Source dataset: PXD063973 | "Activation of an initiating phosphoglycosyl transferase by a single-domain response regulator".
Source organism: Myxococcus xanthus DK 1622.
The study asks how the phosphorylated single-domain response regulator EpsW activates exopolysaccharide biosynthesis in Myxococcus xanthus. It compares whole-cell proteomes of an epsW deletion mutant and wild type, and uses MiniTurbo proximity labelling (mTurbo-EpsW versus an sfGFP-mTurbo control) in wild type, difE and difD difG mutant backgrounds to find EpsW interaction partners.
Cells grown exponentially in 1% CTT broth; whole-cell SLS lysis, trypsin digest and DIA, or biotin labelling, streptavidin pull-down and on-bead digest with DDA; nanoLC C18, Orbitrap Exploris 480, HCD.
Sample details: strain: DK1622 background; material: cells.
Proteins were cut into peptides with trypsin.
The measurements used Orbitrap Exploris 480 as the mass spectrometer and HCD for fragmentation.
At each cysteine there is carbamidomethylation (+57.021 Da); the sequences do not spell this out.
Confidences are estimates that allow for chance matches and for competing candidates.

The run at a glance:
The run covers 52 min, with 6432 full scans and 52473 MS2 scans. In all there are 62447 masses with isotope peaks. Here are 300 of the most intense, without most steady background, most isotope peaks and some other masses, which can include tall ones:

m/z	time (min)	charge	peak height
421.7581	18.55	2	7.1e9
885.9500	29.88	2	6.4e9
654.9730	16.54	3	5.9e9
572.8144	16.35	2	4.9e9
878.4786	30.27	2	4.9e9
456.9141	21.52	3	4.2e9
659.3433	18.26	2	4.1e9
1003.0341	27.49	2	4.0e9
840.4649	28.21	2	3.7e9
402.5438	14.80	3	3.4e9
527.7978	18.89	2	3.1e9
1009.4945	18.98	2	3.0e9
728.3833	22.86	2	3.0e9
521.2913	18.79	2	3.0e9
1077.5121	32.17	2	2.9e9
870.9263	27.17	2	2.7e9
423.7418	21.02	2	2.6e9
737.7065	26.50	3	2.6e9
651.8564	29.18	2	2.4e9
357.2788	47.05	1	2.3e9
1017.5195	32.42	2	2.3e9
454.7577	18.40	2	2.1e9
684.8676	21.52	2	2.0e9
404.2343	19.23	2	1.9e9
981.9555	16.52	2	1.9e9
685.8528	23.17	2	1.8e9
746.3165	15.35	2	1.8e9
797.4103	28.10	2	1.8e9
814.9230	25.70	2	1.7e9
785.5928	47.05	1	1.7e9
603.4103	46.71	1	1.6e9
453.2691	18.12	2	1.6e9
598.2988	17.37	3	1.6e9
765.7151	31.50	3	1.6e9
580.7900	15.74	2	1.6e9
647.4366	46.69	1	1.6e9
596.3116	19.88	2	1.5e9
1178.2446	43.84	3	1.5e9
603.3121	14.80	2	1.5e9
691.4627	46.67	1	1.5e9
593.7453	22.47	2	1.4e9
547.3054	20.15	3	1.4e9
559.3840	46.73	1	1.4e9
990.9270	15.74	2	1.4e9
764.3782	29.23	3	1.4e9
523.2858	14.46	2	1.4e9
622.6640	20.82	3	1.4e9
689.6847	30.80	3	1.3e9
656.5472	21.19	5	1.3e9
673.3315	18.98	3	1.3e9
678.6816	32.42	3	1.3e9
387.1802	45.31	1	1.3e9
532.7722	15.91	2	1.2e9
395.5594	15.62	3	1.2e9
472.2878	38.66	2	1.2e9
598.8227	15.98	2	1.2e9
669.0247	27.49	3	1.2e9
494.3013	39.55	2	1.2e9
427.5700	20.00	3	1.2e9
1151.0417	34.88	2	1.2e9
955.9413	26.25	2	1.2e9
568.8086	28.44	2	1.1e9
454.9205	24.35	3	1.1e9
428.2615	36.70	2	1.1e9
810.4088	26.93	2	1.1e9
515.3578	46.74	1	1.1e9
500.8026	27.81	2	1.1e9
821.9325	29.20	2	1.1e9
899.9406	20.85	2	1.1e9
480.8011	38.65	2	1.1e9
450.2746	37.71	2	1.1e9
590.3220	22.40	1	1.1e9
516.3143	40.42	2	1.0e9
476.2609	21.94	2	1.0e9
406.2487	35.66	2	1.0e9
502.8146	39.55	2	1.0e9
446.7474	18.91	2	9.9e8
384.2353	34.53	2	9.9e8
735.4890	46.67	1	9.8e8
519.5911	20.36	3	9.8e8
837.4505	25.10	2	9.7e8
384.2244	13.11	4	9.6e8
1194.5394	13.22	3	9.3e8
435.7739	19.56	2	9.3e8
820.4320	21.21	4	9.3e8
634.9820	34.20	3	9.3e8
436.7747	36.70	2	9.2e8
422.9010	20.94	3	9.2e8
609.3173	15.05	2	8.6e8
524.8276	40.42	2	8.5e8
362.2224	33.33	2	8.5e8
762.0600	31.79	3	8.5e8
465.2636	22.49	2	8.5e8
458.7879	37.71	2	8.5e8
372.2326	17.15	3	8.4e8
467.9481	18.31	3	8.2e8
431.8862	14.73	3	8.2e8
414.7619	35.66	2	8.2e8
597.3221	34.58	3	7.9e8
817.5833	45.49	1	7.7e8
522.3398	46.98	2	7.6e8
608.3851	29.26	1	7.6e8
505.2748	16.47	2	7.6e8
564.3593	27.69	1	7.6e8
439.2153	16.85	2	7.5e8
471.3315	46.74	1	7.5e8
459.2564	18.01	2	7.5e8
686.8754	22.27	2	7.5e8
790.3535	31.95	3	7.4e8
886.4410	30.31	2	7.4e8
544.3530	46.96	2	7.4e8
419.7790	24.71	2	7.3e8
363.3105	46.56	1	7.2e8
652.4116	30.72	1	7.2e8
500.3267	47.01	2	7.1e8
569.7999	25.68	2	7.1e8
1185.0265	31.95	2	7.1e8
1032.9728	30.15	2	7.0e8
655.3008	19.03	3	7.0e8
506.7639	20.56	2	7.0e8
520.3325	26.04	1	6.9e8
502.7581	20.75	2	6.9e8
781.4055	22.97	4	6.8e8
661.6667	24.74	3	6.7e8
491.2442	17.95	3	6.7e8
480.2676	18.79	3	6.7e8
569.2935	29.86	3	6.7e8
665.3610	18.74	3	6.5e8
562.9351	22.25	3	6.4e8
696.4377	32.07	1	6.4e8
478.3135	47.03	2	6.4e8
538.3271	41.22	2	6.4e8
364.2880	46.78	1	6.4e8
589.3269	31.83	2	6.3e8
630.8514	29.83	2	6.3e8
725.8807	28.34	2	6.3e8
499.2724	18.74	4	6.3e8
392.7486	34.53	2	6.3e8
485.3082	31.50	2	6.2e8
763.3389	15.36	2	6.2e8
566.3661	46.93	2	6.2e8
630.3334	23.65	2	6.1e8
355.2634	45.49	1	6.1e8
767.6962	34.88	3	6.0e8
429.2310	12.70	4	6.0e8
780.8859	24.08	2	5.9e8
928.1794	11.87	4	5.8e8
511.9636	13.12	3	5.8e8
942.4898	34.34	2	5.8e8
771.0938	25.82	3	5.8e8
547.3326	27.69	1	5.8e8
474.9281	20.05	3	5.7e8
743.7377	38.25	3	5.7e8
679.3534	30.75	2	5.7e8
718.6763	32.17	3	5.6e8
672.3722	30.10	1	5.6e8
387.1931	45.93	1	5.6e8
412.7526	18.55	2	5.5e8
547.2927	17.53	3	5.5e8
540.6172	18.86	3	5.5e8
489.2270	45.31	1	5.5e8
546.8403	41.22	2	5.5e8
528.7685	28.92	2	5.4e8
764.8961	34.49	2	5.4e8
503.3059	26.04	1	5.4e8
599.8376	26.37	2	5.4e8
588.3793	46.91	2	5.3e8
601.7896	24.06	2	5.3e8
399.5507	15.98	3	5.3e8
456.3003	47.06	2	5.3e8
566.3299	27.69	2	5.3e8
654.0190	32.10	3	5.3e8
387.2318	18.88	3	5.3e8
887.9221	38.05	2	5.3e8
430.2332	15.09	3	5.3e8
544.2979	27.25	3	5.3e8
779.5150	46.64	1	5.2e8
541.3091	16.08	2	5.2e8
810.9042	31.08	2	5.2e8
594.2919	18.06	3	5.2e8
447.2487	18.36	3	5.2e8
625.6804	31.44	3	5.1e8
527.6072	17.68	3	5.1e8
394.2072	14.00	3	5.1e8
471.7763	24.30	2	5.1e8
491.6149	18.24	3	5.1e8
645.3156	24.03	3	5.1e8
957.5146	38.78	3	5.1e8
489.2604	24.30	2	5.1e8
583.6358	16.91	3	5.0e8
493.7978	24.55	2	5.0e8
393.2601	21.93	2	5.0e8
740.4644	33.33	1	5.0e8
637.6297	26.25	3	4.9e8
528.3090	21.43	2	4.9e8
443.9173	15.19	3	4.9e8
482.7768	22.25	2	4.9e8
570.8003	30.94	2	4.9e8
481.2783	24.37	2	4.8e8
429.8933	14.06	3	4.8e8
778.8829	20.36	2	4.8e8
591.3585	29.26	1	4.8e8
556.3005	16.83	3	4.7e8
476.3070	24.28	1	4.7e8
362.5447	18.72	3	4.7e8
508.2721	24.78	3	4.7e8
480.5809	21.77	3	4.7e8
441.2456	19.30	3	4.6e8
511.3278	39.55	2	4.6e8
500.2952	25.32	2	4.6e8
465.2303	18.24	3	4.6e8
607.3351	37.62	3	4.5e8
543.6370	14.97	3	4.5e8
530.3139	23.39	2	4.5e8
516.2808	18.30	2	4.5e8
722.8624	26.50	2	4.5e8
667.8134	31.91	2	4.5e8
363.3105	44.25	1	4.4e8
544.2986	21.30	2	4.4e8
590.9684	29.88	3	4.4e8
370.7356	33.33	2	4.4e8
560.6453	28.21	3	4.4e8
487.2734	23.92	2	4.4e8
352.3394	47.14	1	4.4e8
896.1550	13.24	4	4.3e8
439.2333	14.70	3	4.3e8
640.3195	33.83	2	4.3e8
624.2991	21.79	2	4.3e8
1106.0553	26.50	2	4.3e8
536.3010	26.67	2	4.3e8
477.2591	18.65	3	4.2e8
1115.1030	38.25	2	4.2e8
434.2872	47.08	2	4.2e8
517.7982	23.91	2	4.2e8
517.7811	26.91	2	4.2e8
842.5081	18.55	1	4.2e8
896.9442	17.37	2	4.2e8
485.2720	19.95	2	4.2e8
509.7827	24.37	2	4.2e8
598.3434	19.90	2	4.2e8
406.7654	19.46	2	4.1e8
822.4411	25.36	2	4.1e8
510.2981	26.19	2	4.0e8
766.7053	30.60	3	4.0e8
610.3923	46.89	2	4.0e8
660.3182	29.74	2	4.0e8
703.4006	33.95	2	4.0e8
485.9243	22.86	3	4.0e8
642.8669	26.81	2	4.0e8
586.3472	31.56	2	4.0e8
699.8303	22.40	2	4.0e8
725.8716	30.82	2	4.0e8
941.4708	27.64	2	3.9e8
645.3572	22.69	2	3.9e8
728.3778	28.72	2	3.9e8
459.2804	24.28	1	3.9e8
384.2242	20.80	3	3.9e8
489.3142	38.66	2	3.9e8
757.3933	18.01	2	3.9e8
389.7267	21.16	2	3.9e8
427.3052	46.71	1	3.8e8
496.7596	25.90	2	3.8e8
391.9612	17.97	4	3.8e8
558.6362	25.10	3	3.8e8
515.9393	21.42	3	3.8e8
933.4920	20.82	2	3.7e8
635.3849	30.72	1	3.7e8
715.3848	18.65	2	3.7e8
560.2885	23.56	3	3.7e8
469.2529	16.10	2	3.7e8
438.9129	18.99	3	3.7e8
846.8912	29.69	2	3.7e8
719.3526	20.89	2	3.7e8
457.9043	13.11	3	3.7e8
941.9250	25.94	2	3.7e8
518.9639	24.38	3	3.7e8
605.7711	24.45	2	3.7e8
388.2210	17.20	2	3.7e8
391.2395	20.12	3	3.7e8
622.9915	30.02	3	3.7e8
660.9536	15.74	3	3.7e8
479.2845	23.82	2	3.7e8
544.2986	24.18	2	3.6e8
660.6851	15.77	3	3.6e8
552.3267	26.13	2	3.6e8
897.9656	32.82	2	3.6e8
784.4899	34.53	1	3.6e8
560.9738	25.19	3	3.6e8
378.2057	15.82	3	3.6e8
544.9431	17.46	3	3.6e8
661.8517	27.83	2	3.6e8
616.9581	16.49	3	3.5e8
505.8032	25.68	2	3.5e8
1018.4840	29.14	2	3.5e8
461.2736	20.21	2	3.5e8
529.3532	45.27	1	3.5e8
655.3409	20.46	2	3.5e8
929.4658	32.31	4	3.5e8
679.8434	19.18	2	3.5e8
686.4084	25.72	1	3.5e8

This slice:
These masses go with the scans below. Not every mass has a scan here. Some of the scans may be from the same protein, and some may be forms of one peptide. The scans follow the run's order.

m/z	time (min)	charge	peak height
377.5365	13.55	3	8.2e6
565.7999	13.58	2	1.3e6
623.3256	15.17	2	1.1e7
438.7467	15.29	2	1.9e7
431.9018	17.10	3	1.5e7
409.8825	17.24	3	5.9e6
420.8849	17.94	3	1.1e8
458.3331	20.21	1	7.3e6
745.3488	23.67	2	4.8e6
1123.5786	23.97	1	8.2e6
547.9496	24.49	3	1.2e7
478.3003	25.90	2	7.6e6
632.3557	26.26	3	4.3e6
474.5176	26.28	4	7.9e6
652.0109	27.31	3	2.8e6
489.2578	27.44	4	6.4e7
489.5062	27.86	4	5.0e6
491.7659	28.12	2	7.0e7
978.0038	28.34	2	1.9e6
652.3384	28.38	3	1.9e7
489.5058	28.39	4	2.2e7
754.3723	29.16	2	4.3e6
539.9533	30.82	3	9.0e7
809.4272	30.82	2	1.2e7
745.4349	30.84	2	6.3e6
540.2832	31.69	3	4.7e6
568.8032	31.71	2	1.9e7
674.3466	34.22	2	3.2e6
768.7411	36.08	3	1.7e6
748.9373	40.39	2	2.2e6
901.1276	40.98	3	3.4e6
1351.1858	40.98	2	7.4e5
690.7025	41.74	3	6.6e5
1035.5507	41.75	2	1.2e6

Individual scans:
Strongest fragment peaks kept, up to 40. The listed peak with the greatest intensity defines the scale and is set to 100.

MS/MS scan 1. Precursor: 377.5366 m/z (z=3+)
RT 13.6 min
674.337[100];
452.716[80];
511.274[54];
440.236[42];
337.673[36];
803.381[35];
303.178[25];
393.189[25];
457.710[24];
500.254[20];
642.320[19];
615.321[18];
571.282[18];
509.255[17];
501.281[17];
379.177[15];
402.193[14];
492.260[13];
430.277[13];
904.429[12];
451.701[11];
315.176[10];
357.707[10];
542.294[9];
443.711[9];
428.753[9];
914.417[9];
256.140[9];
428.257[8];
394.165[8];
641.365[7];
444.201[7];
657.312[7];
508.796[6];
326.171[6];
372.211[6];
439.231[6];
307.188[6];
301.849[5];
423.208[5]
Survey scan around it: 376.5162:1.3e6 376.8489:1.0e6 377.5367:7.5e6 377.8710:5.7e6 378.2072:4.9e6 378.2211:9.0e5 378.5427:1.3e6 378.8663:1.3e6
Top hit: LLTEYAHQR
Est. probability: 99%
Competing matches: -
Protein: Serine O-acetyltransferase (MXAN_1572, Q1DBZ9)
Labelled peaks: 256.140 (y4^2+), 303.178 (y2), 337.673 (y5^2+), 393.189 (y6-H2O^2+), 402.193 (y6^2+), 423.208 (y3-NH3), 440.236 (y3), 443.711 (y7-H2O^2+), 444.201 (y7-NH3^2+), 452.716 (y7^2+), 500.254 (y8-H2O^2+), 509.255 (y8^2+), 511.274 (y4), 657.312 (y5-NH3), 674.337 (y5), 803.381 (y6), 904.429 (y7)

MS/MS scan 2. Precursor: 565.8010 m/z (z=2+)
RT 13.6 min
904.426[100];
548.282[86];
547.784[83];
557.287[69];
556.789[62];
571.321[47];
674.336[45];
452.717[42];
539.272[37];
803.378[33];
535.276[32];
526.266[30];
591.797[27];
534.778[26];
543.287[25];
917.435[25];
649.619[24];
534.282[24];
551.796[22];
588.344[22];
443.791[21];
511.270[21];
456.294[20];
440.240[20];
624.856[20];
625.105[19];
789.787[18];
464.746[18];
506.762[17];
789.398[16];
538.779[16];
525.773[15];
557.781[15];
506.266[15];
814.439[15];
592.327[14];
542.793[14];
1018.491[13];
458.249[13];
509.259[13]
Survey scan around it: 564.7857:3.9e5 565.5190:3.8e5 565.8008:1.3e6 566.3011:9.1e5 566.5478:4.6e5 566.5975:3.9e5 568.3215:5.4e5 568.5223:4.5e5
The same neutral mass as scan 1, in a different charge state and at about the same time. Shared peaks include that scan's y3, y4, y5, y6, y7, y7^2+ and y8^2+.
Top hit: LLTEYAHQR
Est. probability: 99%
Competing matches: -
Protein: Serine O-acetyltransferase (MXAN_1572, Q1DBZ9)
Labelled peaks: 440.240 (y3), 452.717 (y7^2+), 509.259 (y8^2+), 511.270 (y4), 557.287 (prec-NH3^2+), 674.336 (y5), 803.378 (y6), 904.426 (y7)

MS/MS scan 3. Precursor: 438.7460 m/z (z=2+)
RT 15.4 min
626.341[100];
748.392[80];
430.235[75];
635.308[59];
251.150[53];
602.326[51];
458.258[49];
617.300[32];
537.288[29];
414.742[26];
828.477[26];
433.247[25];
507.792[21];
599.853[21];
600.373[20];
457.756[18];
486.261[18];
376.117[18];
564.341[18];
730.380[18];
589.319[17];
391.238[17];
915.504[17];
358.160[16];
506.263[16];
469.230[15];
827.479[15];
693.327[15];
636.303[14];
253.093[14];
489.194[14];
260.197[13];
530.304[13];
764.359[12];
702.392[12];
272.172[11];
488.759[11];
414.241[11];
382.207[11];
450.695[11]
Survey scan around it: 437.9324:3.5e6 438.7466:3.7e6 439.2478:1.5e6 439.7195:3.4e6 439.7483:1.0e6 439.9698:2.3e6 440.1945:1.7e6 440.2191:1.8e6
Top hit: KIEDMIK
Est. probability: 99%
Competing matches: -
Protein: Small ribosomal subunit protein uS19 (rpsS, Q1D771)
Labelled peaks: 260.197 (y2), 358.160 (IED internal), 376.117 (EDM internal), 391.238 (y3), 430.235 (prec-NH3^2+), 458.258 (a4), 469.230 (b4-NH3), 486.261 (b4), 506.263 (y4), 617.300 (b5), 635.308 (y5), 730.380 (b6), 748.392 (y6)

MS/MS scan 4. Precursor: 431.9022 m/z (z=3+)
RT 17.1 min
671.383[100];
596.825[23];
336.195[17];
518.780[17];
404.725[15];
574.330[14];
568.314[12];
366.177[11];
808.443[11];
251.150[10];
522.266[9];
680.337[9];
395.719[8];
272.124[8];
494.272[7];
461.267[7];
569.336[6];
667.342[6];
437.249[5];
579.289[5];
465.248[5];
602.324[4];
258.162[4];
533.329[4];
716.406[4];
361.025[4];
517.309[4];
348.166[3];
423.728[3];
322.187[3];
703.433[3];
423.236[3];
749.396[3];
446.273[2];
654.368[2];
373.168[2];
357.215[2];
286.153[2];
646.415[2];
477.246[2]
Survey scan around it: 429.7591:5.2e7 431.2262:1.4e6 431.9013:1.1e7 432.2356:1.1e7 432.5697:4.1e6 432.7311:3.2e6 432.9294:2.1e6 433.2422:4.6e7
Top hit: TGVDIHPGATIGR
Est. probability: 99%
Competing matches: -
Protein: Serine O-acetyltransferase (MXAN_1572, Q1DBZ9)
Labelled peaks: 251.150 (IH internal), 272.124 (GVD internal), 336.195 (y7^2+), 366.177 (DIH internal), 373.168 (b4), 395.719 (y8-H2O^2+), 404.725 (y8^2+), 446.273 (y4), 461.267 (y9^2+), 465.248 (VDIH internal), 517.309 (y5), 518.780 (y10^2+), 568.314 (y11^2+), 574.330 (y6), 596.825 (y12^2+), 671.383 (y7), 808.443 (y8)

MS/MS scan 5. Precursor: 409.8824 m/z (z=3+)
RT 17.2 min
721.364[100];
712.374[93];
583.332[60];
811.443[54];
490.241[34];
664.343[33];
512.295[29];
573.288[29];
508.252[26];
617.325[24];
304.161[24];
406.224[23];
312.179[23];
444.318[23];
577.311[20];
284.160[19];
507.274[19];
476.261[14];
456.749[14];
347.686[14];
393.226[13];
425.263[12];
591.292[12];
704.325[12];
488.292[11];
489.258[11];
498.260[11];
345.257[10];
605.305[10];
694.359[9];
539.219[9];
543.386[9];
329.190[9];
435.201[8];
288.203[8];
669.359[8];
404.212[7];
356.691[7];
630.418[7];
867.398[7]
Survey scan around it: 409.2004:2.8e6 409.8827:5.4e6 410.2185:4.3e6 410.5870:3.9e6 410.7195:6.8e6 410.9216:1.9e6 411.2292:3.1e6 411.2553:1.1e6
Top hit: DVTTVEASLHR
Est. probability: 99%
Competing matches: -
Protein: Serine O-acetyltransferase (MXAN_1572, Q1DBZ9)
Labelled peaks: 312.179 (y2), 347.686 (y6-H2O^2+), 356.691 (y6^2+), 404.212 (prec-NH3^3+), 406.224 (y7^2+), 425.263 (y3), 456.749 (y8^2+), 498.260 (b5-H2O), 507.274 (y9^2+), 512.295 (y4), 583.332 (y5), 694.359 (y6-H2O), 712.374 (y6), 811.443 (y7)

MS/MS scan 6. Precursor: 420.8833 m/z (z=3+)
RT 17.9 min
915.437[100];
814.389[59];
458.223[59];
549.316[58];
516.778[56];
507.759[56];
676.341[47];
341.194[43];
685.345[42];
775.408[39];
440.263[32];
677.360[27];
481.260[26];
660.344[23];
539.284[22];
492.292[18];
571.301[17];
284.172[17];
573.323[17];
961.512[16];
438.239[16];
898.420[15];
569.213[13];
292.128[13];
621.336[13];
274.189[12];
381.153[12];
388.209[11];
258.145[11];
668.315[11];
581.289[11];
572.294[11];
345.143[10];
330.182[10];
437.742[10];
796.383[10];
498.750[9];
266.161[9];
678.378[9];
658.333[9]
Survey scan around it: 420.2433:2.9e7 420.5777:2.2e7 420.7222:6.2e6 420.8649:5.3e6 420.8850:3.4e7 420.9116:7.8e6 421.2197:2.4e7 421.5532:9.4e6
Top hit: VFVTENMVGHK
Est. probability: 99%
Competing matches: -
Protein: Small ribosomal subunit protein uS19 (rpsS, Q1D771)
Labelled peaks: 266.161 (y2-H2O), 284.172 (y2), 341.194 (y3), 345.143 (TEN internal), 440.263 (y4), 458.223 (y8^2+), 498.750 (y9-H2O^2+), 507.759 (y9^2+), 571.301 (y5), 572.294 (y10-H2O^2+), 581.289 (y10^2+), 668.315 (y6-NH3), 685.345 (y6), 796.383 (y7-H2O), 814.389 (y7), 898.420 (y8-NH3), 915.437 (y8)

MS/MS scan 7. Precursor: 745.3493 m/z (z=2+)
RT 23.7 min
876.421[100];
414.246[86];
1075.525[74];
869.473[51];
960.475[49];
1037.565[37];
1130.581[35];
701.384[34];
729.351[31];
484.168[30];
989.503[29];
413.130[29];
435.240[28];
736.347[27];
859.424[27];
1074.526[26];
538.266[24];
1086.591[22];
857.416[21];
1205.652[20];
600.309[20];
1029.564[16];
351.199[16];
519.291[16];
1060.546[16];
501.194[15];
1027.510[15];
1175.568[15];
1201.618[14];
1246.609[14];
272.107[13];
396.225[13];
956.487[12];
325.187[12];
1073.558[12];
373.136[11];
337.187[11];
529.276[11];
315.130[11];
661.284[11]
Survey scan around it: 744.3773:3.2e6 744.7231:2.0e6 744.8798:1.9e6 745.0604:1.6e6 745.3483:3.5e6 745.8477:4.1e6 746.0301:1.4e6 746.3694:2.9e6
Top hit: QDADAIFEADPAAR
Est. probability: 99%
Competing matches: -
Protein: Serine O-acetyltransferase (MXAN_1572, Q1DBZ9)
Labelled peaks: 315.130 (b3), 373.136 (DADA internal), 413.130 (b4-NH3), 414.246 (y4), 484.168 (b5-NH3), 501.194 (b5), 529.276 (y5), 600.309 (y6), 729.351 (y7), 736.347 (prec-H2O^2+), 876.421 (y8), 989.503 (y9), 1060.546 (y10), 1175.568 (y11), 1246.609 (y12)
Probably mixed in: GTMAGLTLDNDAVGR/2 at m/z 745.87, with 859.424 (y8), 960.475 (y9), 1073.558 (y10), 1130.581 (y11), 1201.618 (y12)

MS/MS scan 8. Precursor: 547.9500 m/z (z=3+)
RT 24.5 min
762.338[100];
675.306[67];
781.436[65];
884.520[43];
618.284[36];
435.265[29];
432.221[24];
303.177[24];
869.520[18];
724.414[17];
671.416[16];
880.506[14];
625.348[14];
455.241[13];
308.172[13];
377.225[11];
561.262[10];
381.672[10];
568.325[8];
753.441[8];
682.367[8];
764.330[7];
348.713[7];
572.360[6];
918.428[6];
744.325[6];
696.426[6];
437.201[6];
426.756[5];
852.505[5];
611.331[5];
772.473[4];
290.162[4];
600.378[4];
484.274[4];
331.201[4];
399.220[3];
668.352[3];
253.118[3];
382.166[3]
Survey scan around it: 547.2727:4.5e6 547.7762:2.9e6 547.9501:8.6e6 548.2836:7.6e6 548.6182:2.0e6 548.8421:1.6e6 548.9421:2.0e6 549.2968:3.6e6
Top hit: GIHFLGVGVSGGEEGAR
Est. probability: 99%
Competing matches: -
Protein: 6-phosphogluconate dehydrogenase, decarboxylating (gnd, Q1DDR1)
Labelled peaks: 290.162 (b3-H2O), 303.177 (y3), 308.172 (b3), 381.672 (y8^2+), 432.221 (y4), 455.241 (b4), 484.274 (b10^2+), 561.262 (y5), 568.325 (b5), 618.284 (y6), 625.348 (b6), 675.306 (y7), 724.414 (b7), 744.325 (y8-H2O), 753.441 (a8), 762.338 (y8), 781.436 (b8), 852.505 (a9), 880.506 (b9), 918.428 (y10)

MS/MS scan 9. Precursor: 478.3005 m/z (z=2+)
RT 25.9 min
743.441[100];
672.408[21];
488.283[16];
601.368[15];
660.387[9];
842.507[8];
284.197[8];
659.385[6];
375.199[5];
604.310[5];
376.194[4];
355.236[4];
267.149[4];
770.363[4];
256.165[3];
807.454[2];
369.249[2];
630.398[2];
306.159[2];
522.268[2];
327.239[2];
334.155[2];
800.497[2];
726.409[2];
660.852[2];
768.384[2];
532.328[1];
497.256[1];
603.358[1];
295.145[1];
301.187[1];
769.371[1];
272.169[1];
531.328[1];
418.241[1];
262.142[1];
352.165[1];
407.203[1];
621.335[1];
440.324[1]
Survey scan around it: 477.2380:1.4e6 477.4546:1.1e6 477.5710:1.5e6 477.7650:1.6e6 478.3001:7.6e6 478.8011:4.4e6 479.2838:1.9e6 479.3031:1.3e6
Top hit: LVAALLEAR
Est. probability: 99%
Competing matches: -
Protein: Serine O-acetyltransferase (MXAN_1572, Q1DBZ9)
Labelled peaks: 256.165 (AAL internal), 284.197 (b3), 301.187 (y5^2+), 327.239 (a4), 355.236 (b4), 369.249 (AALL internal), 375.199 (y3), 488.283 (y4), 601.368 (y5), 672.408 (y6), 726.409 (y7-NH3), 743.441 (y7), 842.507 (y8)

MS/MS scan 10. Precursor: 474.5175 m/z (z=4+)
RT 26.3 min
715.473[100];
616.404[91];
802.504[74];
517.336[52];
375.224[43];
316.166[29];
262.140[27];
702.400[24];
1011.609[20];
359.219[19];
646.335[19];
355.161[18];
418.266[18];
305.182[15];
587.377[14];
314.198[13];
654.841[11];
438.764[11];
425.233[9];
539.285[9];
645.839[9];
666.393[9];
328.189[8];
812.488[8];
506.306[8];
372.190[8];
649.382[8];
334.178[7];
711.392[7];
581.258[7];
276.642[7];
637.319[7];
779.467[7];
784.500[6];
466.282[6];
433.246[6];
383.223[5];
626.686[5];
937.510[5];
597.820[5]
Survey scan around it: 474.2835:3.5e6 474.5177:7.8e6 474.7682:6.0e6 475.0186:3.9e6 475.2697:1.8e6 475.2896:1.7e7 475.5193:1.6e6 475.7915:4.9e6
Top hit: QKDPETGKPLVDLVLDK
Est. probability: 99%
Competing matches: -
Protein: 6-phosphogluconate dehydrogenase, decarboxylating (gnd, Q1DDR1)
Labelled peaks: 262.140 (y2), 328.189 (LVD internal), 355.161 (b3-NH3), 372.190 (b3), 375.224 (y3), 506.306 (y9^2+), 539.285 (b10-NH3^2+), 581.258 (b5-NH3), 587.377 (y5), 645.839 (b12-H2O^2+), 646.335 (b12-NH3^2+), 649.382 (y12^2+), 654.841 (b12^2+), 702.400 (y6), 711.392 (b13^2+), 1011.609 (y9)
Probably mixed in: FSVVVLSAK/2 at m/z 475.29, with 305.182 (y3), 334.178 (b3), 418.266 (y4), 433.246 (b4), 517.336 (y5), 616.404 (y6), 715.473 (y7), 802.504 (y8)

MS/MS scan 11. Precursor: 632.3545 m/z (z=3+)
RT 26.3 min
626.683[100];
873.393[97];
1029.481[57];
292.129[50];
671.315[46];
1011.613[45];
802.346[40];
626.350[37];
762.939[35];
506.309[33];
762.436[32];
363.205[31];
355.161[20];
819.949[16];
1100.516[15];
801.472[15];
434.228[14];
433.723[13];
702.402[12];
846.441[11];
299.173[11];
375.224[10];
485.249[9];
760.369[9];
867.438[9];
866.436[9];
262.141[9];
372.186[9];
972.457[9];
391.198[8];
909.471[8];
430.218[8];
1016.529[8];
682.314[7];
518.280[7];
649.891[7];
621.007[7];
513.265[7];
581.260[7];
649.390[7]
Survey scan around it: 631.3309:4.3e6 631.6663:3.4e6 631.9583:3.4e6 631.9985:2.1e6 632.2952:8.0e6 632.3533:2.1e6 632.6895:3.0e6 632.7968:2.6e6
Same neutral mass as scan 10, at another charge and at about the same time. Shared peaks include scan 10's b3, y2, y3, y6, y9, y9^2+ and y12^2+.
Top hit: QKDPETGKPLVDLVLDK
Est. probability: 99%
Competing matches: -
Protein: 6-phosphogluconate dehydrogenase, decarboxylating (gnd, Q1DDR1)
Labelled peaks: 262.141 (y2), 355.161 (b3-NH3), 372.186 (b3), 375.224 (y3), 433.723 (b8-H2O^2+), 434.228 (b8-H2O^2+ isotope), 506.309 (y9^2+), 513.265 (PETGK internal), 581.260 (b5-NH3), 626.350 (prec-H2O^3+), 626.683 (prec-NH3^3+), 649.390 (y12^2+), 649.891 (y12^2+ isotope), 682.314 (b6-NH3), 702.402 (y6), 762.436 (y14^2+), 762.939 (y14^2+ isotope), 801.472 (y7), 819.949 (y15^2+), 866.436 (b8-H2O), 867.438 (b8-H2O isotope), 1011.613 (y9)

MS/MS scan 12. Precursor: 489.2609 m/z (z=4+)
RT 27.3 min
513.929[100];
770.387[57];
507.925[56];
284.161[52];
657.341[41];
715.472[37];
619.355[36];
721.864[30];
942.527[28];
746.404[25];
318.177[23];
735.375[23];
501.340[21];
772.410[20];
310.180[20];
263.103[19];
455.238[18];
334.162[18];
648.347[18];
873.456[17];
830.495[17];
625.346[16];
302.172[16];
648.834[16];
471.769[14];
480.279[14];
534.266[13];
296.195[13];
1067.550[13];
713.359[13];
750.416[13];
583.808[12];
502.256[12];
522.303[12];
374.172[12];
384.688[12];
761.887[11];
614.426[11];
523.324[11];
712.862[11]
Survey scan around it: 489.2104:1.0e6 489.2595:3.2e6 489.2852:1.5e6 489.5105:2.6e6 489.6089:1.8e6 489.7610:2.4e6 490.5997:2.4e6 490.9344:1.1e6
Top hit: STILPEFVGHTFAVHNGK
Est. probability: 99%
Competing matches: -
Protein: Small ribosomal subunit protein uS19 (rpsS, Q1D771)
Labelled peaks: 284.161 (b3-H2O), 302.172 (b3), 318.177 (y3), 374.172 (PEF internal), 455.238 (y4), 513.929 (y14^3+), 583.808 (y11^2+), 625.346 (y6), 648.834 (y12-NH3^2+), 657.341 (y12^2+), 712.862 (y13-H2O^2+), 713.359 (y13-H2O^2+ isotope), 721.864 (y13^2+), 770.387 (y14^2+), 772.410 (y7), 873.456 (y8)

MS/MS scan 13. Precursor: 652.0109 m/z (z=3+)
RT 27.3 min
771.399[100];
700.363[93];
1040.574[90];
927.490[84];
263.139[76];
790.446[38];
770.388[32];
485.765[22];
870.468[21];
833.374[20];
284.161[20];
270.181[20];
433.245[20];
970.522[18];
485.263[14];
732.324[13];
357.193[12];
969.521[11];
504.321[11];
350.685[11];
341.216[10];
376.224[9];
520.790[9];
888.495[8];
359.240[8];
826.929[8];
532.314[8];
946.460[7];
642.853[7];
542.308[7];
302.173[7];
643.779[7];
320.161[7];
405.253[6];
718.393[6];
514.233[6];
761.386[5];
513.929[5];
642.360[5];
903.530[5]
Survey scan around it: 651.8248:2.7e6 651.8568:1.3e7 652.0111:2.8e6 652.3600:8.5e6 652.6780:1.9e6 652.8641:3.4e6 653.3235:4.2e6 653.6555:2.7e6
Top hit: STILPEFVGHTFAVHNGK
Est. probability: 60%
Competing matches: something unlisted - 40%
Protein: Small ribosomal subunit protein uS19 (rpsS, Q1D771), if the peptide is right
Labelled peaks: 284.161 (b3-H2O), 302.173 (b3), 761.386 (y14-H2O^2+), 770.388 (y14^2+), 826.929 (y15^2+)
Probably mixed in: YVLGVAPEDLAR/2 at m/z 651.86, with 263.139 (b2), 359.240 (y3), 376.224 (b3), 433.245 (b4), 532.314 (b5), 700.363 (y6), 771.399 (y7), 870.468 (y8), 927.490 (y9), 1040.574 (y10)

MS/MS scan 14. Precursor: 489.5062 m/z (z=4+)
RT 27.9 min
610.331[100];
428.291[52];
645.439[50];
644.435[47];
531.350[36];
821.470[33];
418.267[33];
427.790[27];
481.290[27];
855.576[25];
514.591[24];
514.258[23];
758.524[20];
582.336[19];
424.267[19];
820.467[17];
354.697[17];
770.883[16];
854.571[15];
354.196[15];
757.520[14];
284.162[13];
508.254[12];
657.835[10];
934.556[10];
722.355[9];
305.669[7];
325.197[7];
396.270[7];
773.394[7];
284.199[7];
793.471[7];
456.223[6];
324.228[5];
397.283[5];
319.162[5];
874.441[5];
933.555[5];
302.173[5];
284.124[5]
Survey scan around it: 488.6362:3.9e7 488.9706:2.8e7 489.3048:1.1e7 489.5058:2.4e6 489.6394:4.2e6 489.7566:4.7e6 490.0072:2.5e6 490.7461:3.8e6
Against scan 12, this peptide measures about 0.98 Da heavier. Recurring here: that scan's b3. Moved by the same mass, divided by the ion's charge: that scan's y3 to 319.162, y4 to 456.223, y7 to 773.394, y8 to 874.441, y12^2+ to 657.835.
Top hit: STILPEFVGHTFAVHN(+0.98)GK
Est. probability: 85%
Competing matches: something unlisted - 15%
Protein: Small ribosomal subunit protein uS19 (rpsS, Q1D771)
Labelled peaks: 284.162 (b3-H2O), 302.173 (b3), 319.162 (y3), 456.223 (y4), 514.258 (y14^3+), 514.591 (y14^3+ isotope), 657.835 (y12^2+), 722.355 (y13^2+), 770.883 (y14^2+), 773.394 (y7), 874.441 (y8)

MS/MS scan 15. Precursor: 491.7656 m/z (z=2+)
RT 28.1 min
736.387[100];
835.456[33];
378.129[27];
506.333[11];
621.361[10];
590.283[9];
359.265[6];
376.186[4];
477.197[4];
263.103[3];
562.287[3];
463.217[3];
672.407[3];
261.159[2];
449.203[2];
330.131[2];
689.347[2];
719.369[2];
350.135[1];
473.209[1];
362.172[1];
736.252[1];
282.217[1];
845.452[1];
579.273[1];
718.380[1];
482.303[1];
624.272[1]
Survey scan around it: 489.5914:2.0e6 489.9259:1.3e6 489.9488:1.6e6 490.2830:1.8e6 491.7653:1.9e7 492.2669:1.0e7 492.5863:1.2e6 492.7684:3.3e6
Top hit: FVDDFLVK
Est. probability: 99%
Competing matches: -
Protein: Small ribosomal subunit protein uS19 (rpsS, Q1D771)
Labelled peaks: 261.159 (FL internal), 263.103 (DF internal), 330.131 (VDD internal), 359.265 (y3), 362.172 (b3), 376.186 (DFL internal), 378.129 (DDF internal), 449.203 (a4), 477.197 (b4), 506.333 (y4), 621.361 (y5), 624.272 (b5), 718.380 (y6-H2O), 736.387 (y6), 835.456 (y7)

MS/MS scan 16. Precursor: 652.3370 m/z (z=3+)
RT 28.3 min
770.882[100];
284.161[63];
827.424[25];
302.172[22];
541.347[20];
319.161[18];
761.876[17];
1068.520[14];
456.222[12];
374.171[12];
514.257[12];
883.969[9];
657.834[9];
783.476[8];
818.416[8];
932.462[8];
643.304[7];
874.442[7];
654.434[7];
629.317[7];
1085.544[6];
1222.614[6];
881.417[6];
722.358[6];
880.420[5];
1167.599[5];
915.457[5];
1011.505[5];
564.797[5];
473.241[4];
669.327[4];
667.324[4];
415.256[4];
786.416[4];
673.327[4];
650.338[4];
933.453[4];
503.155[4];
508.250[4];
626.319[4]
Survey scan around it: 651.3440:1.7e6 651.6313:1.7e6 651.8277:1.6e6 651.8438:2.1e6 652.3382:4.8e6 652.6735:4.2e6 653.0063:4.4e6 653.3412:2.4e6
Same neutral mass as scan 14, in a different charge state and at about the same time. Recurring here: scan 14's b3, y3, y4, y8, y12^2+, y13^2+ and y14^2+.
Top hit: STILPEFVGHTFAVHN(+0.98)GK
Est. probability: 95%
Competing matches: -
Protein: Small ribosomal subunit protein uS19 (rpsS, Q1D771)
Labelled peaks: 284.161 (b3-H2O), 302.172 (b3), 319.161 (y3), 374.171 (PEF internal), 415.256 (b4), 456.222 (y4), 473.241 (PEFV internal), 657.834 (y12^2+), 667.324 (PEFVGH internal), 722.358 (y13^2+), 761.876 (y14-H2O^2+), 770.882 (y14^2+), 818.416 (y15-H2O^2+), 827.424 (y15^2+), 874.442 (y8), 883.969 (y16^2+), 1011.505 (y9), 1068.520 (y10), 1167.599 (y11)

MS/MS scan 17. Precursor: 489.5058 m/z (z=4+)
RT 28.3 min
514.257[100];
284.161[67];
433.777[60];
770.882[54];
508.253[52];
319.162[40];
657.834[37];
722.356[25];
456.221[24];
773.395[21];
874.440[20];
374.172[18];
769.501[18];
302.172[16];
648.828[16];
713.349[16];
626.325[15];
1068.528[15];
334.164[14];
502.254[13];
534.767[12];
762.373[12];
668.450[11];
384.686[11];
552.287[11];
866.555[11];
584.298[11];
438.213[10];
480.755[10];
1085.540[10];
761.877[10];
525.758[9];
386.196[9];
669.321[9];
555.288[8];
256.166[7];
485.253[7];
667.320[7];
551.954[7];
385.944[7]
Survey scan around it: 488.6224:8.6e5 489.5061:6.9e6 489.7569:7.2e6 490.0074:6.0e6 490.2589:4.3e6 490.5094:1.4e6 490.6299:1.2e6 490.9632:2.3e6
The same precursor as scan 14 and at about the same time. The peaks in common include scan 14's y3, y4, y7, y8, y12^2+, y13^2+, y14^2+ and y14^3+.
Top hit: STILPEFVGHTFAVHN(+0.98)GK
Est. probability: 95%
Competing matches: -
Protein: Small ribosomal subunit protein uS19 (rpsS, Q1D771)
Labelled peaks: 284.161 (b3-H2O), 302.172 (b3), 319.162 (y3), 374.172 (PEF internal), 438.213 (y4-H2O), 456.221 (y4), 485.253 (prec-NH3^4+), 514.257 (y14^3+), 525.758 (y10-H2O^2+), 534.767 (y10^2+), 551.954 (y15^3+), 552.287 (y15^3+ isotope), 555.288 (y5), 584.298 (y11^2+), 626.325 (y6), 648.828 (y12-H2O^2+), 657.834 (y12^2+), 667.320 (PEFVGH internal), 713.349 (y13-H2O^2+), 722.356 (y13^2+), 761.877 (y14-H2O^2+), 762.373 (y14-NH3^2+), 770.882 (y14^2+), 773.395 (y7), 874.440 (y8), 1068.528 (y10)

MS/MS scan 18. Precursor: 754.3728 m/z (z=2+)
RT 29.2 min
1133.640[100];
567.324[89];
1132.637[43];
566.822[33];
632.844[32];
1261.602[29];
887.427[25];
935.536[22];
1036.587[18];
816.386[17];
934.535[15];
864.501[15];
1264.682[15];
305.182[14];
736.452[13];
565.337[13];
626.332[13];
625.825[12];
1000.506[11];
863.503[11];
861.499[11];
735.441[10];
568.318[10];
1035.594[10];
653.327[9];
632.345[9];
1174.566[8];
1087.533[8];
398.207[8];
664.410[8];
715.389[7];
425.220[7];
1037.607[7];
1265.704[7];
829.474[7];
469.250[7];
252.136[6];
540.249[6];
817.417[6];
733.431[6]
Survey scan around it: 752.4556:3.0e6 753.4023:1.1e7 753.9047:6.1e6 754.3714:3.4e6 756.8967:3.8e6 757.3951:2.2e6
Top hit: VFSSSLAYLDSYR
Est. probability: 99%
Competing matches: -
Protein: 6-phosphogluconate dehydrogenase, decarboxylating (gnd, Q1DDR1)
Labelled peaks: 425.220 (y3), 540.249 (y4), 653.327 (y5), 816.386 (y6), 887.427 (y7), 1000.506 (y8), 1087.533 (y9), 1174.566 (y10), 1261.602 (y11)

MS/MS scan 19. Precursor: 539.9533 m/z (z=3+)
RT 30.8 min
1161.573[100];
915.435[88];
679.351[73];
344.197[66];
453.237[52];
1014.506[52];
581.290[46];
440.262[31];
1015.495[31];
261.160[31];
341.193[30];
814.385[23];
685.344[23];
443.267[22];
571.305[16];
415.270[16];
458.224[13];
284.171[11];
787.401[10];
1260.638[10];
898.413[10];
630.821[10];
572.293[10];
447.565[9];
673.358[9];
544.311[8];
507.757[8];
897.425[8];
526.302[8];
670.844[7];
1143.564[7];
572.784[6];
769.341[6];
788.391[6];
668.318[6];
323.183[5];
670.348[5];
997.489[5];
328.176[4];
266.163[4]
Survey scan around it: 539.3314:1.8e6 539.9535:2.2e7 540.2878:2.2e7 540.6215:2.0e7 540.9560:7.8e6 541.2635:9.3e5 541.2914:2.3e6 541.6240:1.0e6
Relative to scan 6, the neutral mass is about 357.21 Da heavier. Shared peaks include scan 6's y4, y5, y6, y7, y8, y8^2+, y9^2+ and y10^2+.
Top hit: FIPVFVTENMVGHK
Est. probability: 99%
Competing matches: -
Protein: Small ribosomal subunit protein uS19 (rpsS, Q1D771)
Labelled peaks: 261.160 (b2), 266.163 (y2-H2O), 284.171 (y2), 323.183 (y3-H2O), 341.193 (y3), 344.197 (PVF internal), 440.262 (y4), 443.267 (PVFV internal), 453.237 (y12^3+), 458.224 (y8^2+), 507.757 (y9^2+), 544.311 (PVFVT internal), 571.305 (y5), 581.290 (y10^2+), 630.821 (y11^2+), 668.318 (y6-NH3), 670.348 (y12-H2O^2+), 670.844 (y12-NH3^2+), 673.358 (PVFVTE internal), 679.351 (y12^2+), 685.344 (y6), 814.385 (y7), 897.425 (y8-H2O), 898.413 (y8-NH3), 915.435 (y8), 1014.506 (y9), 1143.564 (y10-H2O), 1161.573 (y10), 1260.638 (y11)

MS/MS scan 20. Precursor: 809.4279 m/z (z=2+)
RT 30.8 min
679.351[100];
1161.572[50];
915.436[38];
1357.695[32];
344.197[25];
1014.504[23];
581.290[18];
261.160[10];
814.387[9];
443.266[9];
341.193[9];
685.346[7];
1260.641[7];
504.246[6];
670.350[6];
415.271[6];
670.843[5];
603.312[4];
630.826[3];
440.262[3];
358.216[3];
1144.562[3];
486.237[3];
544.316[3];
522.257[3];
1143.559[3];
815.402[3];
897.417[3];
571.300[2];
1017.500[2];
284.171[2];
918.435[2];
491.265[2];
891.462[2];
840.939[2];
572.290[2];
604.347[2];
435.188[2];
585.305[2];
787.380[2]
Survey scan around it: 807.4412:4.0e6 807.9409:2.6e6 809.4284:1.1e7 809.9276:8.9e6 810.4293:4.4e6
Same neutral mass as scan 19, in a different charge state and at about the same time. Recurring here: scan 19's y7, y8, y9, y10, y10^2+, y11, y11^2+ and y12^2+.
Top hit: FIPVFVTENMVGHK
Est. probability: 99%
Competing matches: -
Protein: Small ribosomal subunit protein uS19 (rpsS, Q1D771)
Labelled peaks: 261.160 (b2), 284.171 (y2), 341.193 (y3), 344.197 (PVF internal), 358.216 (b3), 440.262 (y4), 443.266 (PVFV internal), 544.316 (PVFVT internal), 571.300 (y5), 572.290 (y10-H2O^2+), 581.290 (y10^2+), 604.347 (b5), 630.826 (y11^2+), 670.350 (y12-H2O^2+), 670.843 (y12-NH3^2+), 679.351 (y12^2+), 685.346 (y6), 814.387 (y7), 897.417 (y8-H2O), 915.436 (y8), 1014.504 (y9), 1143.559 (y10-H2O), 1144.562 (y10-H2O isotope), 1161.572 (y10), 1260.641 (y11), 1357.695 (y12)

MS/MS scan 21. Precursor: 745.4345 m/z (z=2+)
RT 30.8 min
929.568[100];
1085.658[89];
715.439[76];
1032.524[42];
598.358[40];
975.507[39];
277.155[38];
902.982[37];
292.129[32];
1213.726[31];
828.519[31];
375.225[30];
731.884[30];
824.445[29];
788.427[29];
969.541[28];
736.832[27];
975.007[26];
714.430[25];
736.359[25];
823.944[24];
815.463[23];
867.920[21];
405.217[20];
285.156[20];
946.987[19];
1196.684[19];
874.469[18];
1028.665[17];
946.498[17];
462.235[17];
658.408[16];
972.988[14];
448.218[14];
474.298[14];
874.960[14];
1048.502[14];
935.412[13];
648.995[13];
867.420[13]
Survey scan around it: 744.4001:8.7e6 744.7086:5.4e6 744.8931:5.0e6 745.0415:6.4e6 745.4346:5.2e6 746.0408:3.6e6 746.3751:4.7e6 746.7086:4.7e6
Top hit: IYQGVTLGALVVEK
Est. probability: 99%
Competing matches: -
Protein: Serine O-acetyltransferase (MXAN_1572, Q1DBZ9)
Labelled peaks: 277.155 (b2), 285.156 (QGV internal), 292.129 (YQ internal), 375.225 (y3), 405.217 (b3), 448.218 (YQGV internal), 462.235 (b4), 474.298 (y4), 598.358 (y12-H2O^2+), 658.408 (y6), 715.439 (y7), 828.519 (y8), 929.568 (y9), 1085.658 (y11), 1213.726 (y12)

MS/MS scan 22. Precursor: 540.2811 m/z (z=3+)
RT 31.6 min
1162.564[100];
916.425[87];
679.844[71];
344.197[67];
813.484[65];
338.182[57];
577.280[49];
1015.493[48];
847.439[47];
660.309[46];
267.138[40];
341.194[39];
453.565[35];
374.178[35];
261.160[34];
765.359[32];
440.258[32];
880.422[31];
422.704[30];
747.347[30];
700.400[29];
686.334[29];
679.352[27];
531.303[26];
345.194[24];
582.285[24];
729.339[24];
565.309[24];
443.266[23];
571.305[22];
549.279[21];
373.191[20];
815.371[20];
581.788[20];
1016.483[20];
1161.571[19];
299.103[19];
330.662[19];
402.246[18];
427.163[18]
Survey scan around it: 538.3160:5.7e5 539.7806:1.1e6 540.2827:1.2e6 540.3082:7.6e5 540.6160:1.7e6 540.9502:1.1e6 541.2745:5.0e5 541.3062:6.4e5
Compared with scan 20, the neutral mass is about 0.98 Da heavier. Shared peaks include scan 20's b2, y3, y4 and y5. Moved by the same mass: scan 20's y6 to 686.334, y7 to 815.371, y8 to 916.425, y9 to 1015.493, y10 to 1162.564.
Top hit: FIPVFVTEN(+0.98)MVGHK
Est. probability: 99%
Competing matches: -
Protein: Small ribosomal subunit protein uS19 (rpsS, Q1D771)
Labelled peaks: 261.160 (b2), 341.194 (y3), 344.197 (PVF internal), 440.258 (y4), 443.266 (PVFV internal), 453.565 (y12^3+), 571.305 (y5), 581.788 (y10^2+), 582.285 (y10^2+ isotope), 679.844 (y12^2+), 686.334 (y6), 815.371 (y7), 916.425 (y8), 1015.493 (y9), 1161.571 (b10-H2O), 1162.564 (y10)

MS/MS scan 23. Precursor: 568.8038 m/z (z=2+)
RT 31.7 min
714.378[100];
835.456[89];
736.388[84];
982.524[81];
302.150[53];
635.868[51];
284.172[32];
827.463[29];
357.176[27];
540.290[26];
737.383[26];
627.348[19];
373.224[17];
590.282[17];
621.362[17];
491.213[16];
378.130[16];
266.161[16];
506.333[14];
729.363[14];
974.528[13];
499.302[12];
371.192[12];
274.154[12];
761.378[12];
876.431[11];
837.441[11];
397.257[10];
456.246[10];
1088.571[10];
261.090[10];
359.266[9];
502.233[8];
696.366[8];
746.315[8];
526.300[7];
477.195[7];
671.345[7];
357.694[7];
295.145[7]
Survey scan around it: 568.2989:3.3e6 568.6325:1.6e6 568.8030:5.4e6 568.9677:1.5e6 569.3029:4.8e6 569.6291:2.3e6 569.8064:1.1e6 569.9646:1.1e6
Against scan 15, this peptide measures about 154.08 Da heavier. The peaks in common include that scan's y3, y4, y5, y6 and y7.
Top hit: GPFVDDFLVK
Est. probability: 99%
Competing matches: -
Protein: Small ribosomal subunit protein uS19 (rpsS, Q1D771)
Labelled peaks: 274.154 (a3), 302.150 (b3), 359.266 (y3), 378.130 (DDF internal), 477.195 (FVDD internal), 491.213 (DDFL internal), 506.333 (y4), 540.290 (y9^2+), 621.362 (y5), 736.388 (y6), 835.456 (y7), 982.524 (y8)
Probably mixed in: LQEMLNFISTEIHK/3 at m/z 568.30, with 284.172 (y2), 371.192 (b3), 397.257 (y3), 502.233 (b4), 526.300 (y4), 627.348 (y5), 714.378 (y6), 729.363 (b6), 827.463 (y7), 876.431 (b7), 974.528 (y8), 1088.571 (y9)

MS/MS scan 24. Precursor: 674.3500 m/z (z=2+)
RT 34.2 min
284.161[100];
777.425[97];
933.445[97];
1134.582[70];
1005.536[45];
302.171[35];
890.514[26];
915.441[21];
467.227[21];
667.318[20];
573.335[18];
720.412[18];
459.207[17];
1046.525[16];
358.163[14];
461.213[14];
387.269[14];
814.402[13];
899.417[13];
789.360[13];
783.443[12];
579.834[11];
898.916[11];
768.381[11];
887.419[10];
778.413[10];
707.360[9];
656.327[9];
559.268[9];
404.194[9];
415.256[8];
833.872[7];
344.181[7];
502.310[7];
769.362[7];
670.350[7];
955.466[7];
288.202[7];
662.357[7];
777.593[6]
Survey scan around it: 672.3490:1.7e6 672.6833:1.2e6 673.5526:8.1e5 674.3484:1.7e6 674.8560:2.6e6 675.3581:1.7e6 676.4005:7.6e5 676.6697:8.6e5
Against scan 16, this peptide measures about 607.30 Da lighter. Shared peaks include that scan's b3 and b4. Shifted by that mass, divided by the ion's charge: scan 16's y9 to 404.194 (y3 here), y10 to 461.213 (y4 here), y14^2+ to 467.227 (y8^2+ here).
Top hit: STILPEFVGHTF
Est. probability: 90%
Competing matches: -
Protein: Small ribosomal subunit protein uS19 (rpsS, Q1D771)
Labelled peaks: 284.161 (b3-H2O), 302.171 (b3), 404.194 (y3), 415.256 (b4), 461.213 (y4), 467.227 (y8^2+), 667.318 (PEFVGH internal), 707.360 (y6), 915.441 (y8-H2O), 933.445 (y8), 1046.525 (y9)

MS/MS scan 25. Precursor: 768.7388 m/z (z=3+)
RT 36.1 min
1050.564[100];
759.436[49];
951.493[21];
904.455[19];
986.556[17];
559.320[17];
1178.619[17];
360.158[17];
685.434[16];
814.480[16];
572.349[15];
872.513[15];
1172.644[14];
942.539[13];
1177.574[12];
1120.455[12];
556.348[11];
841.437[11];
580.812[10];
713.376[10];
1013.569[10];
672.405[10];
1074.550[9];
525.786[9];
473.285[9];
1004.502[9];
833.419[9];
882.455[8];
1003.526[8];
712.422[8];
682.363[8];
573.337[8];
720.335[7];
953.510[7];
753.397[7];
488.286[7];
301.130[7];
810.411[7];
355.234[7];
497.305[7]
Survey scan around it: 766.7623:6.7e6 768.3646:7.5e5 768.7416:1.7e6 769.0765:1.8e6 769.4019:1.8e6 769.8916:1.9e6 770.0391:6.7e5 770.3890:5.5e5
Top hit: LIQAASQEYQWNISLAELAR
Est. probability: 99%
Competing matches: -
Protein: 6-phosphogluconate dehydrogenase, decarboxylating (gnd, Q1DDR1)
Labelled peaks: 355.234 (b3), 488.286 (y4), 497.305 (b5), 559.320 (y5), 672.405 (y6), 759.436 (y7), 841.437 (b8), 872.513 (y8), 904.455 (y15^2+), 986.556 (y9), 1004.502 (b9), 1172.644 (y10)
Probably mixed in: TSAGAHLALEPELAQEIVQAVR/3 at m/z 768.42, with 473.285 (y4), 572.349 (y5), 685.434 (y6), 814.480 (y7), 942.539 (y8), 951.493 (b10), 1013.569 (y9)

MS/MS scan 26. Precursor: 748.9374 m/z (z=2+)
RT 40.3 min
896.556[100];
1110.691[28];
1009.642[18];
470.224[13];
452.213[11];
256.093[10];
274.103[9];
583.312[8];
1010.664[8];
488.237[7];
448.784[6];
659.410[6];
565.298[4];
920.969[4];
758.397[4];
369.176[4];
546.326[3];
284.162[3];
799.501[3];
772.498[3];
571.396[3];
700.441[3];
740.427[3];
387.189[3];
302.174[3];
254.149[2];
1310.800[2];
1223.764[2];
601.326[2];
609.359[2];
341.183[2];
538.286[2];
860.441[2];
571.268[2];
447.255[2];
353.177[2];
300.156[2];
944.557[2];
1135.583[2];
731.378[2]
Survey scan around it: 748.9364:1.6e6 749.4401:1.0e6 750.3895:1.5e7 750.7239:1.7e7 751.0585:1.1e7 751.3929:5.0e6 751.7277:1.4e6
Top hit: unassigned

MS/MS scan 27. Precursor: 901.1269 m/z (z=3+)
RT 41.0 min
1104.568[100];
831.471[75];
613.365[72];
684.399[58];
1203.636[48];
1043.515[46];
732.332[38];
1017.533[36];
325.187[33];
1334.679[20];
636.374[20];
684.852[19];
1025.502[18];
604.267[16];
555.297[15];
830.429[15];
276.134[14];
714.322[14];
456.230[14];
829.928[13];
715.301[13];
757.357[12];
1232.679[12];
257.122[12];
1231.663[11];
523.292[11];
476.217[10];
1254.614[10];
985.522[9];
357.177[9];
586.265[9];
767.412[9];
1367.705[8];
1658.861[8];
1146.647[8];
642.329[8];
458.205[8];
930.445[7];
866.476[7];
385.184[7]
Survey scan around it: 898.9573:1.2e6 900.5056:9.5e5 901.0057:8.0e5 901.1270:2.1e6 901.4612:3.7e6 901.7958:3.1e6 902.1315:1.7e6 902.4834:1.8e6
Top hit: EAFQQQPTLPNLMVSDAFAPVLER
Est. probability: 99%
Competing matches: -
Protein: 6-phosphogluconate dehydrogenase, decarboxylating (gnd, Q1DDR1)
Labelled peaks: 257.122 (QQ internal), 276.134 (FQ internal), 325.187 (LPN internal), 385.184 (QQQ internal), 456.230 (PNLM internal), 458.205 (b4-H2O), 476.217 (b4), 555.297 (PNLMV internal), 586.265 (b5-H2O), 604.267 (b5), 613.365 (y5), 636.374 (PTLPNL internal), 642.329 (PNLMVS internal), 684.399 (y6), 714.322 (b6-H2O), 715.301 (b6-NH3), 732.332 (b6), 829.928 (y15^2+), 830.429 (y15^2+ isotope), 831.471 (y7), 930.445 (b8), 985.522 (y18^2+), 1017.533 (y9), 1025.502 (b9-H2O), 1043.515 (b9), 1104.568 (y10), 1203.636 (y11), 1254.614 (b11), 1334.679 (y12), 1367.705 (b12), 1658.861 (y15)

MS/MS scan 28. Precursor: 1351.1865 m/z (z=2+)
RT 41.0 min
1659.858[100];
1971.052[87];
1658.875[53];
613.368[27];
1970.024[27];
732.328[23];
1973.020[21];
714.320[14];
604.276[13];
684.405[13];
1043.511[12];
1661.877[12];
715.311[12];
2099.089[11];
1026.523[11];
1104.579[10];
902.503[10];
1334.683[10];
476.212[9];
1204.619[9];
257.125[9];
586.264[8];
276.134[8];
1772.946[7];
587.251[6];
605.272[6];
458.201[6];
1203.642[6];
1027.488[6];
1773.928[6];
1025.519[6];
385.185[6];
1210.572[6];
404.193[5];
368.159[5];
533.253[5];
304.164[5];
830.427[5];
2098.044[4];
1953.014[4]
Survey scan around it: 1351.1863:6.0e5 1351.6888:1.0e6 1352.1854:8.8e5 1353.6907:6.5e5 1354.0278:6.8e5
Same neutral mass as scan 27, at another charge and at about the same time. Recurring here: scan 27's b6, b9, y5, y6, y10, y11, y12 and y15.
Top hit: EAFQQQPTLPNLMVSDAFAPVLER
Est. probability: 90%
Competing matches: -
Protein: 6-phosphogluconate dehydrogenase, decarboxylating (gnd, Q1DDR1)
Labelled peaks: 257.125 (QQ internal), 276.134 (FQ internal), 304.164 (y2), 385.185 (QQQ internal), 404.193 (FQQ internal), 458.201 (b4-H2O), 476.212 (b4), 586.264 (b5-H2O), 587.251 (b5-NH3), 604.276 (b5), 613.368 (y5), 684.405 (y6), 714.320 (b6-H2O), 715.311 (b6-NH3), 732.328 (b6), 902.503 (y8), 1025.519 (b9-H2O), 1043.511 (b9), 1104.579 (y10), 1203.642 (y11), 1334.683 (y12), 1658.875 (y15), 1953.014 (y18-NH3), 1970.024 (y18)

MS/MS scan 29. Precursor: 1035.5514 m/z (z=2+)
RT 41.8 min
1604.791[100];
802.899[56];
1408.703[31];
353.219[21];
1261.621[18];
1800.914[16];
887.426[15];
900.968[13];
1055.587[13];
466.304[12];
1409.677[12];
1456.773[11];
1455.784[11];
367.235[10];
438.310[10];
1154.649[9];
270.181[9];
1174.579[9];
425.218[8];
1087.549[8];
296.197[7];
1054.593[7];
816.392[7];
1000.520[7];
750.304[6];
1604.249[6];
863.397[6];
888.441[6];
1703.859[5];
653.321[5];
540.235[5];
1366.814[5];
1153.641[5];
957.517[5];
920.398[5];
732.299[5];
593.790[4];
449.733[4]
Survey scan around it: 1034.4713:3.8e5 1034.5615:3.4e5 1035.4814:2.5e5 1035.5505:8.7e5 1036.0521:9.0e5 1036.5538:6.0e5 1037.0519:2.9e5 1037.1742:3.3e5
Relative to scan 18, this peptide measures about 562.36 Da heavier. Recurring here: that scan's y4, y5, y6, y7, y8, y9, y10 and y11.
Top hit: VGIPVPVFSSSLAYLDSYR
Est. probability: 99%
Competing matches: -
Protein: 6-phosphogluconate dehydrogenase, decarboxylating (gnd, Q1DDR1)
Labelled peaks: 270.181 (b3), 296.197 (VPV internal), 367.235 (b4), 425.218 (y3), 438.310 (a5), 466.304 (b5), 540.235 (y4), 653.321 (y5), 802.899 (y14^2+), 816.392 (y6), 887.426 (y7), 900.968 (y16^2+), 957.517 (y17^2+), 1000.520 (y8), 1087.549 (y9), 1174.579 (y10), 1261.621 (y11), 1604.791 (y14), 1703.859 (y15), 1800.914 (y16)

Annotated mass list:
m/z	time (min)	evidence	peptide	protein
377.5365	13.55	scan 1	LLTEYAHQR	Serine O-acetyltransferase (Q1DBZ9)
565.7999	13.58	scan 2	LLTEYAHQR	Serine O-acetyltransferase (Q1DBZ9)
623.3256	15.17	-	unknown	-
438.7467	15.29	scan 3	KIEDMIK	rpsS
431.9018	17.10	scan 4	TGVDIHPGATIGR	Serine O-acetyltransferase (Q1DBZ9)
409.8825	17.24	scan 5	DVTTVEASLHR	Serine O-acetyltransferase (Q1DBZ9)
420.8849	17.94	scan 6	VFVTENMVGHK	rpsS
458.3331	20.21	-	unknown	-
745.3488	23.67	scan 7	QDADAIFEADPAAR	Serine O-acetyltransferase (Q1DBZ9)
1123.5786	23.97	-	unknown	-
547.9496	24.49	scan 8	GIHFLGVGVSGGEEGAR	gnd
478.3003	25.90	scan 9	LVAALLEAR	Serine O-acetyltransferase (Q1DBZ9)
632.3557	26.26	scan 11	QKDPETGKPLVDLVLDK	gnd
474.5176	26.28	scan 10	QKDPETGKPLVDLVLDK	gnd
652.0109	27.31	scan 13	STILPEFVGHTFAVHNGK (uncertain)	rpsS, if the peptide is right
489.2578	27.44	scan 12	STILPEFVGHTFAVHNGK	rpsS
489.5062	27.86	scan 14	STILPEFVGHTFAVHN(+0.98)GK	rpsS
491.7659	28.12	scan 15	FVDDFLVK	rpsS
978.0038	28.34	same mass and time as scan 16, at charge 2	STILPEFVGHTFAVHN(+0.98)GK	rpsS
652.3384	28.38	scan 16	STILPEFVGHTFAVHN(+0.98)GK	rpsS
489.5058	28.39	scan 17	STILPEFVGHTFAVHN(+0.98)GK	rpsS
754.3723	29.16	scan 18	VFSSSLAYLDSYR	gnd
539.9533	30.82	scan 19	FIPVFVTENMVGHK	rpsS
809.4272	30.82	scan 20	FIPVFVTENMVGHK	rpsS
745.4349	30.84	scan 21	IYQGVTLGALVVEK	Serine O-acetyltransferase (Q1DBZ9)
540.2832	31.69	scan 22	FIPVFVTEN(+0.98)MVGHK	rpsS
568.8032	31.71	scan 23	GPFVDDFLVK	rpsS
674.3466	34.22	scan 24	STILPEFVGHTF	rpsS
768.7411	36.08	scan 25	LIQAASQEYQWNISLAELAR	gnd
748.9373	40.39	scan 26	unknown	-
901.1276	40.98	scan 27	EAFQQQPTLPNLMVSDAFAPVLER	gnd
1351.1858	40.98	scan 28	EAFQQQPTLPNLMVSDAFAPVLER	gnd
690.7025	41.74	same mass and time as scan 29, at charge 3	VGIPVPVFSSSLAYLDSYR	gnd
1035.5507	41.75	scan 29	VGIPVPVFSSSLAYLDSYR	gnd

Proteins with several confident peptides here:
- Scans 1, 2, 4, 5, 7, 9 and 21: 6 peptides of Serine O-acetyltransferase (MXAN_1572, Q1DBZ9). These scans cover residues 8-16, 58-68, 101-114, 149-170 and 194-207 of its 281 residues.
- Scans 3, 6, 12, 14, 15, 16, 17, 19, 20, 22, 23 and 24: 7 peptides of Small ribosomal subunit protein uS19 (rpsS, Q1D771). These scans cover residues 8-24, 38-55 and 57-70 of its 95 residues. Scan 13 may belong here too.
- Scans 8, 10, 11, 18, 25, 27, 28 and 29: 6 peptides of 6-phosphogluconate dehydrogenase, decarboxylating (gnd, Q1DDR1). These scans cover residues 122-138, 243-259, 343-362, 380-403 and 418-436 of its 474 residues.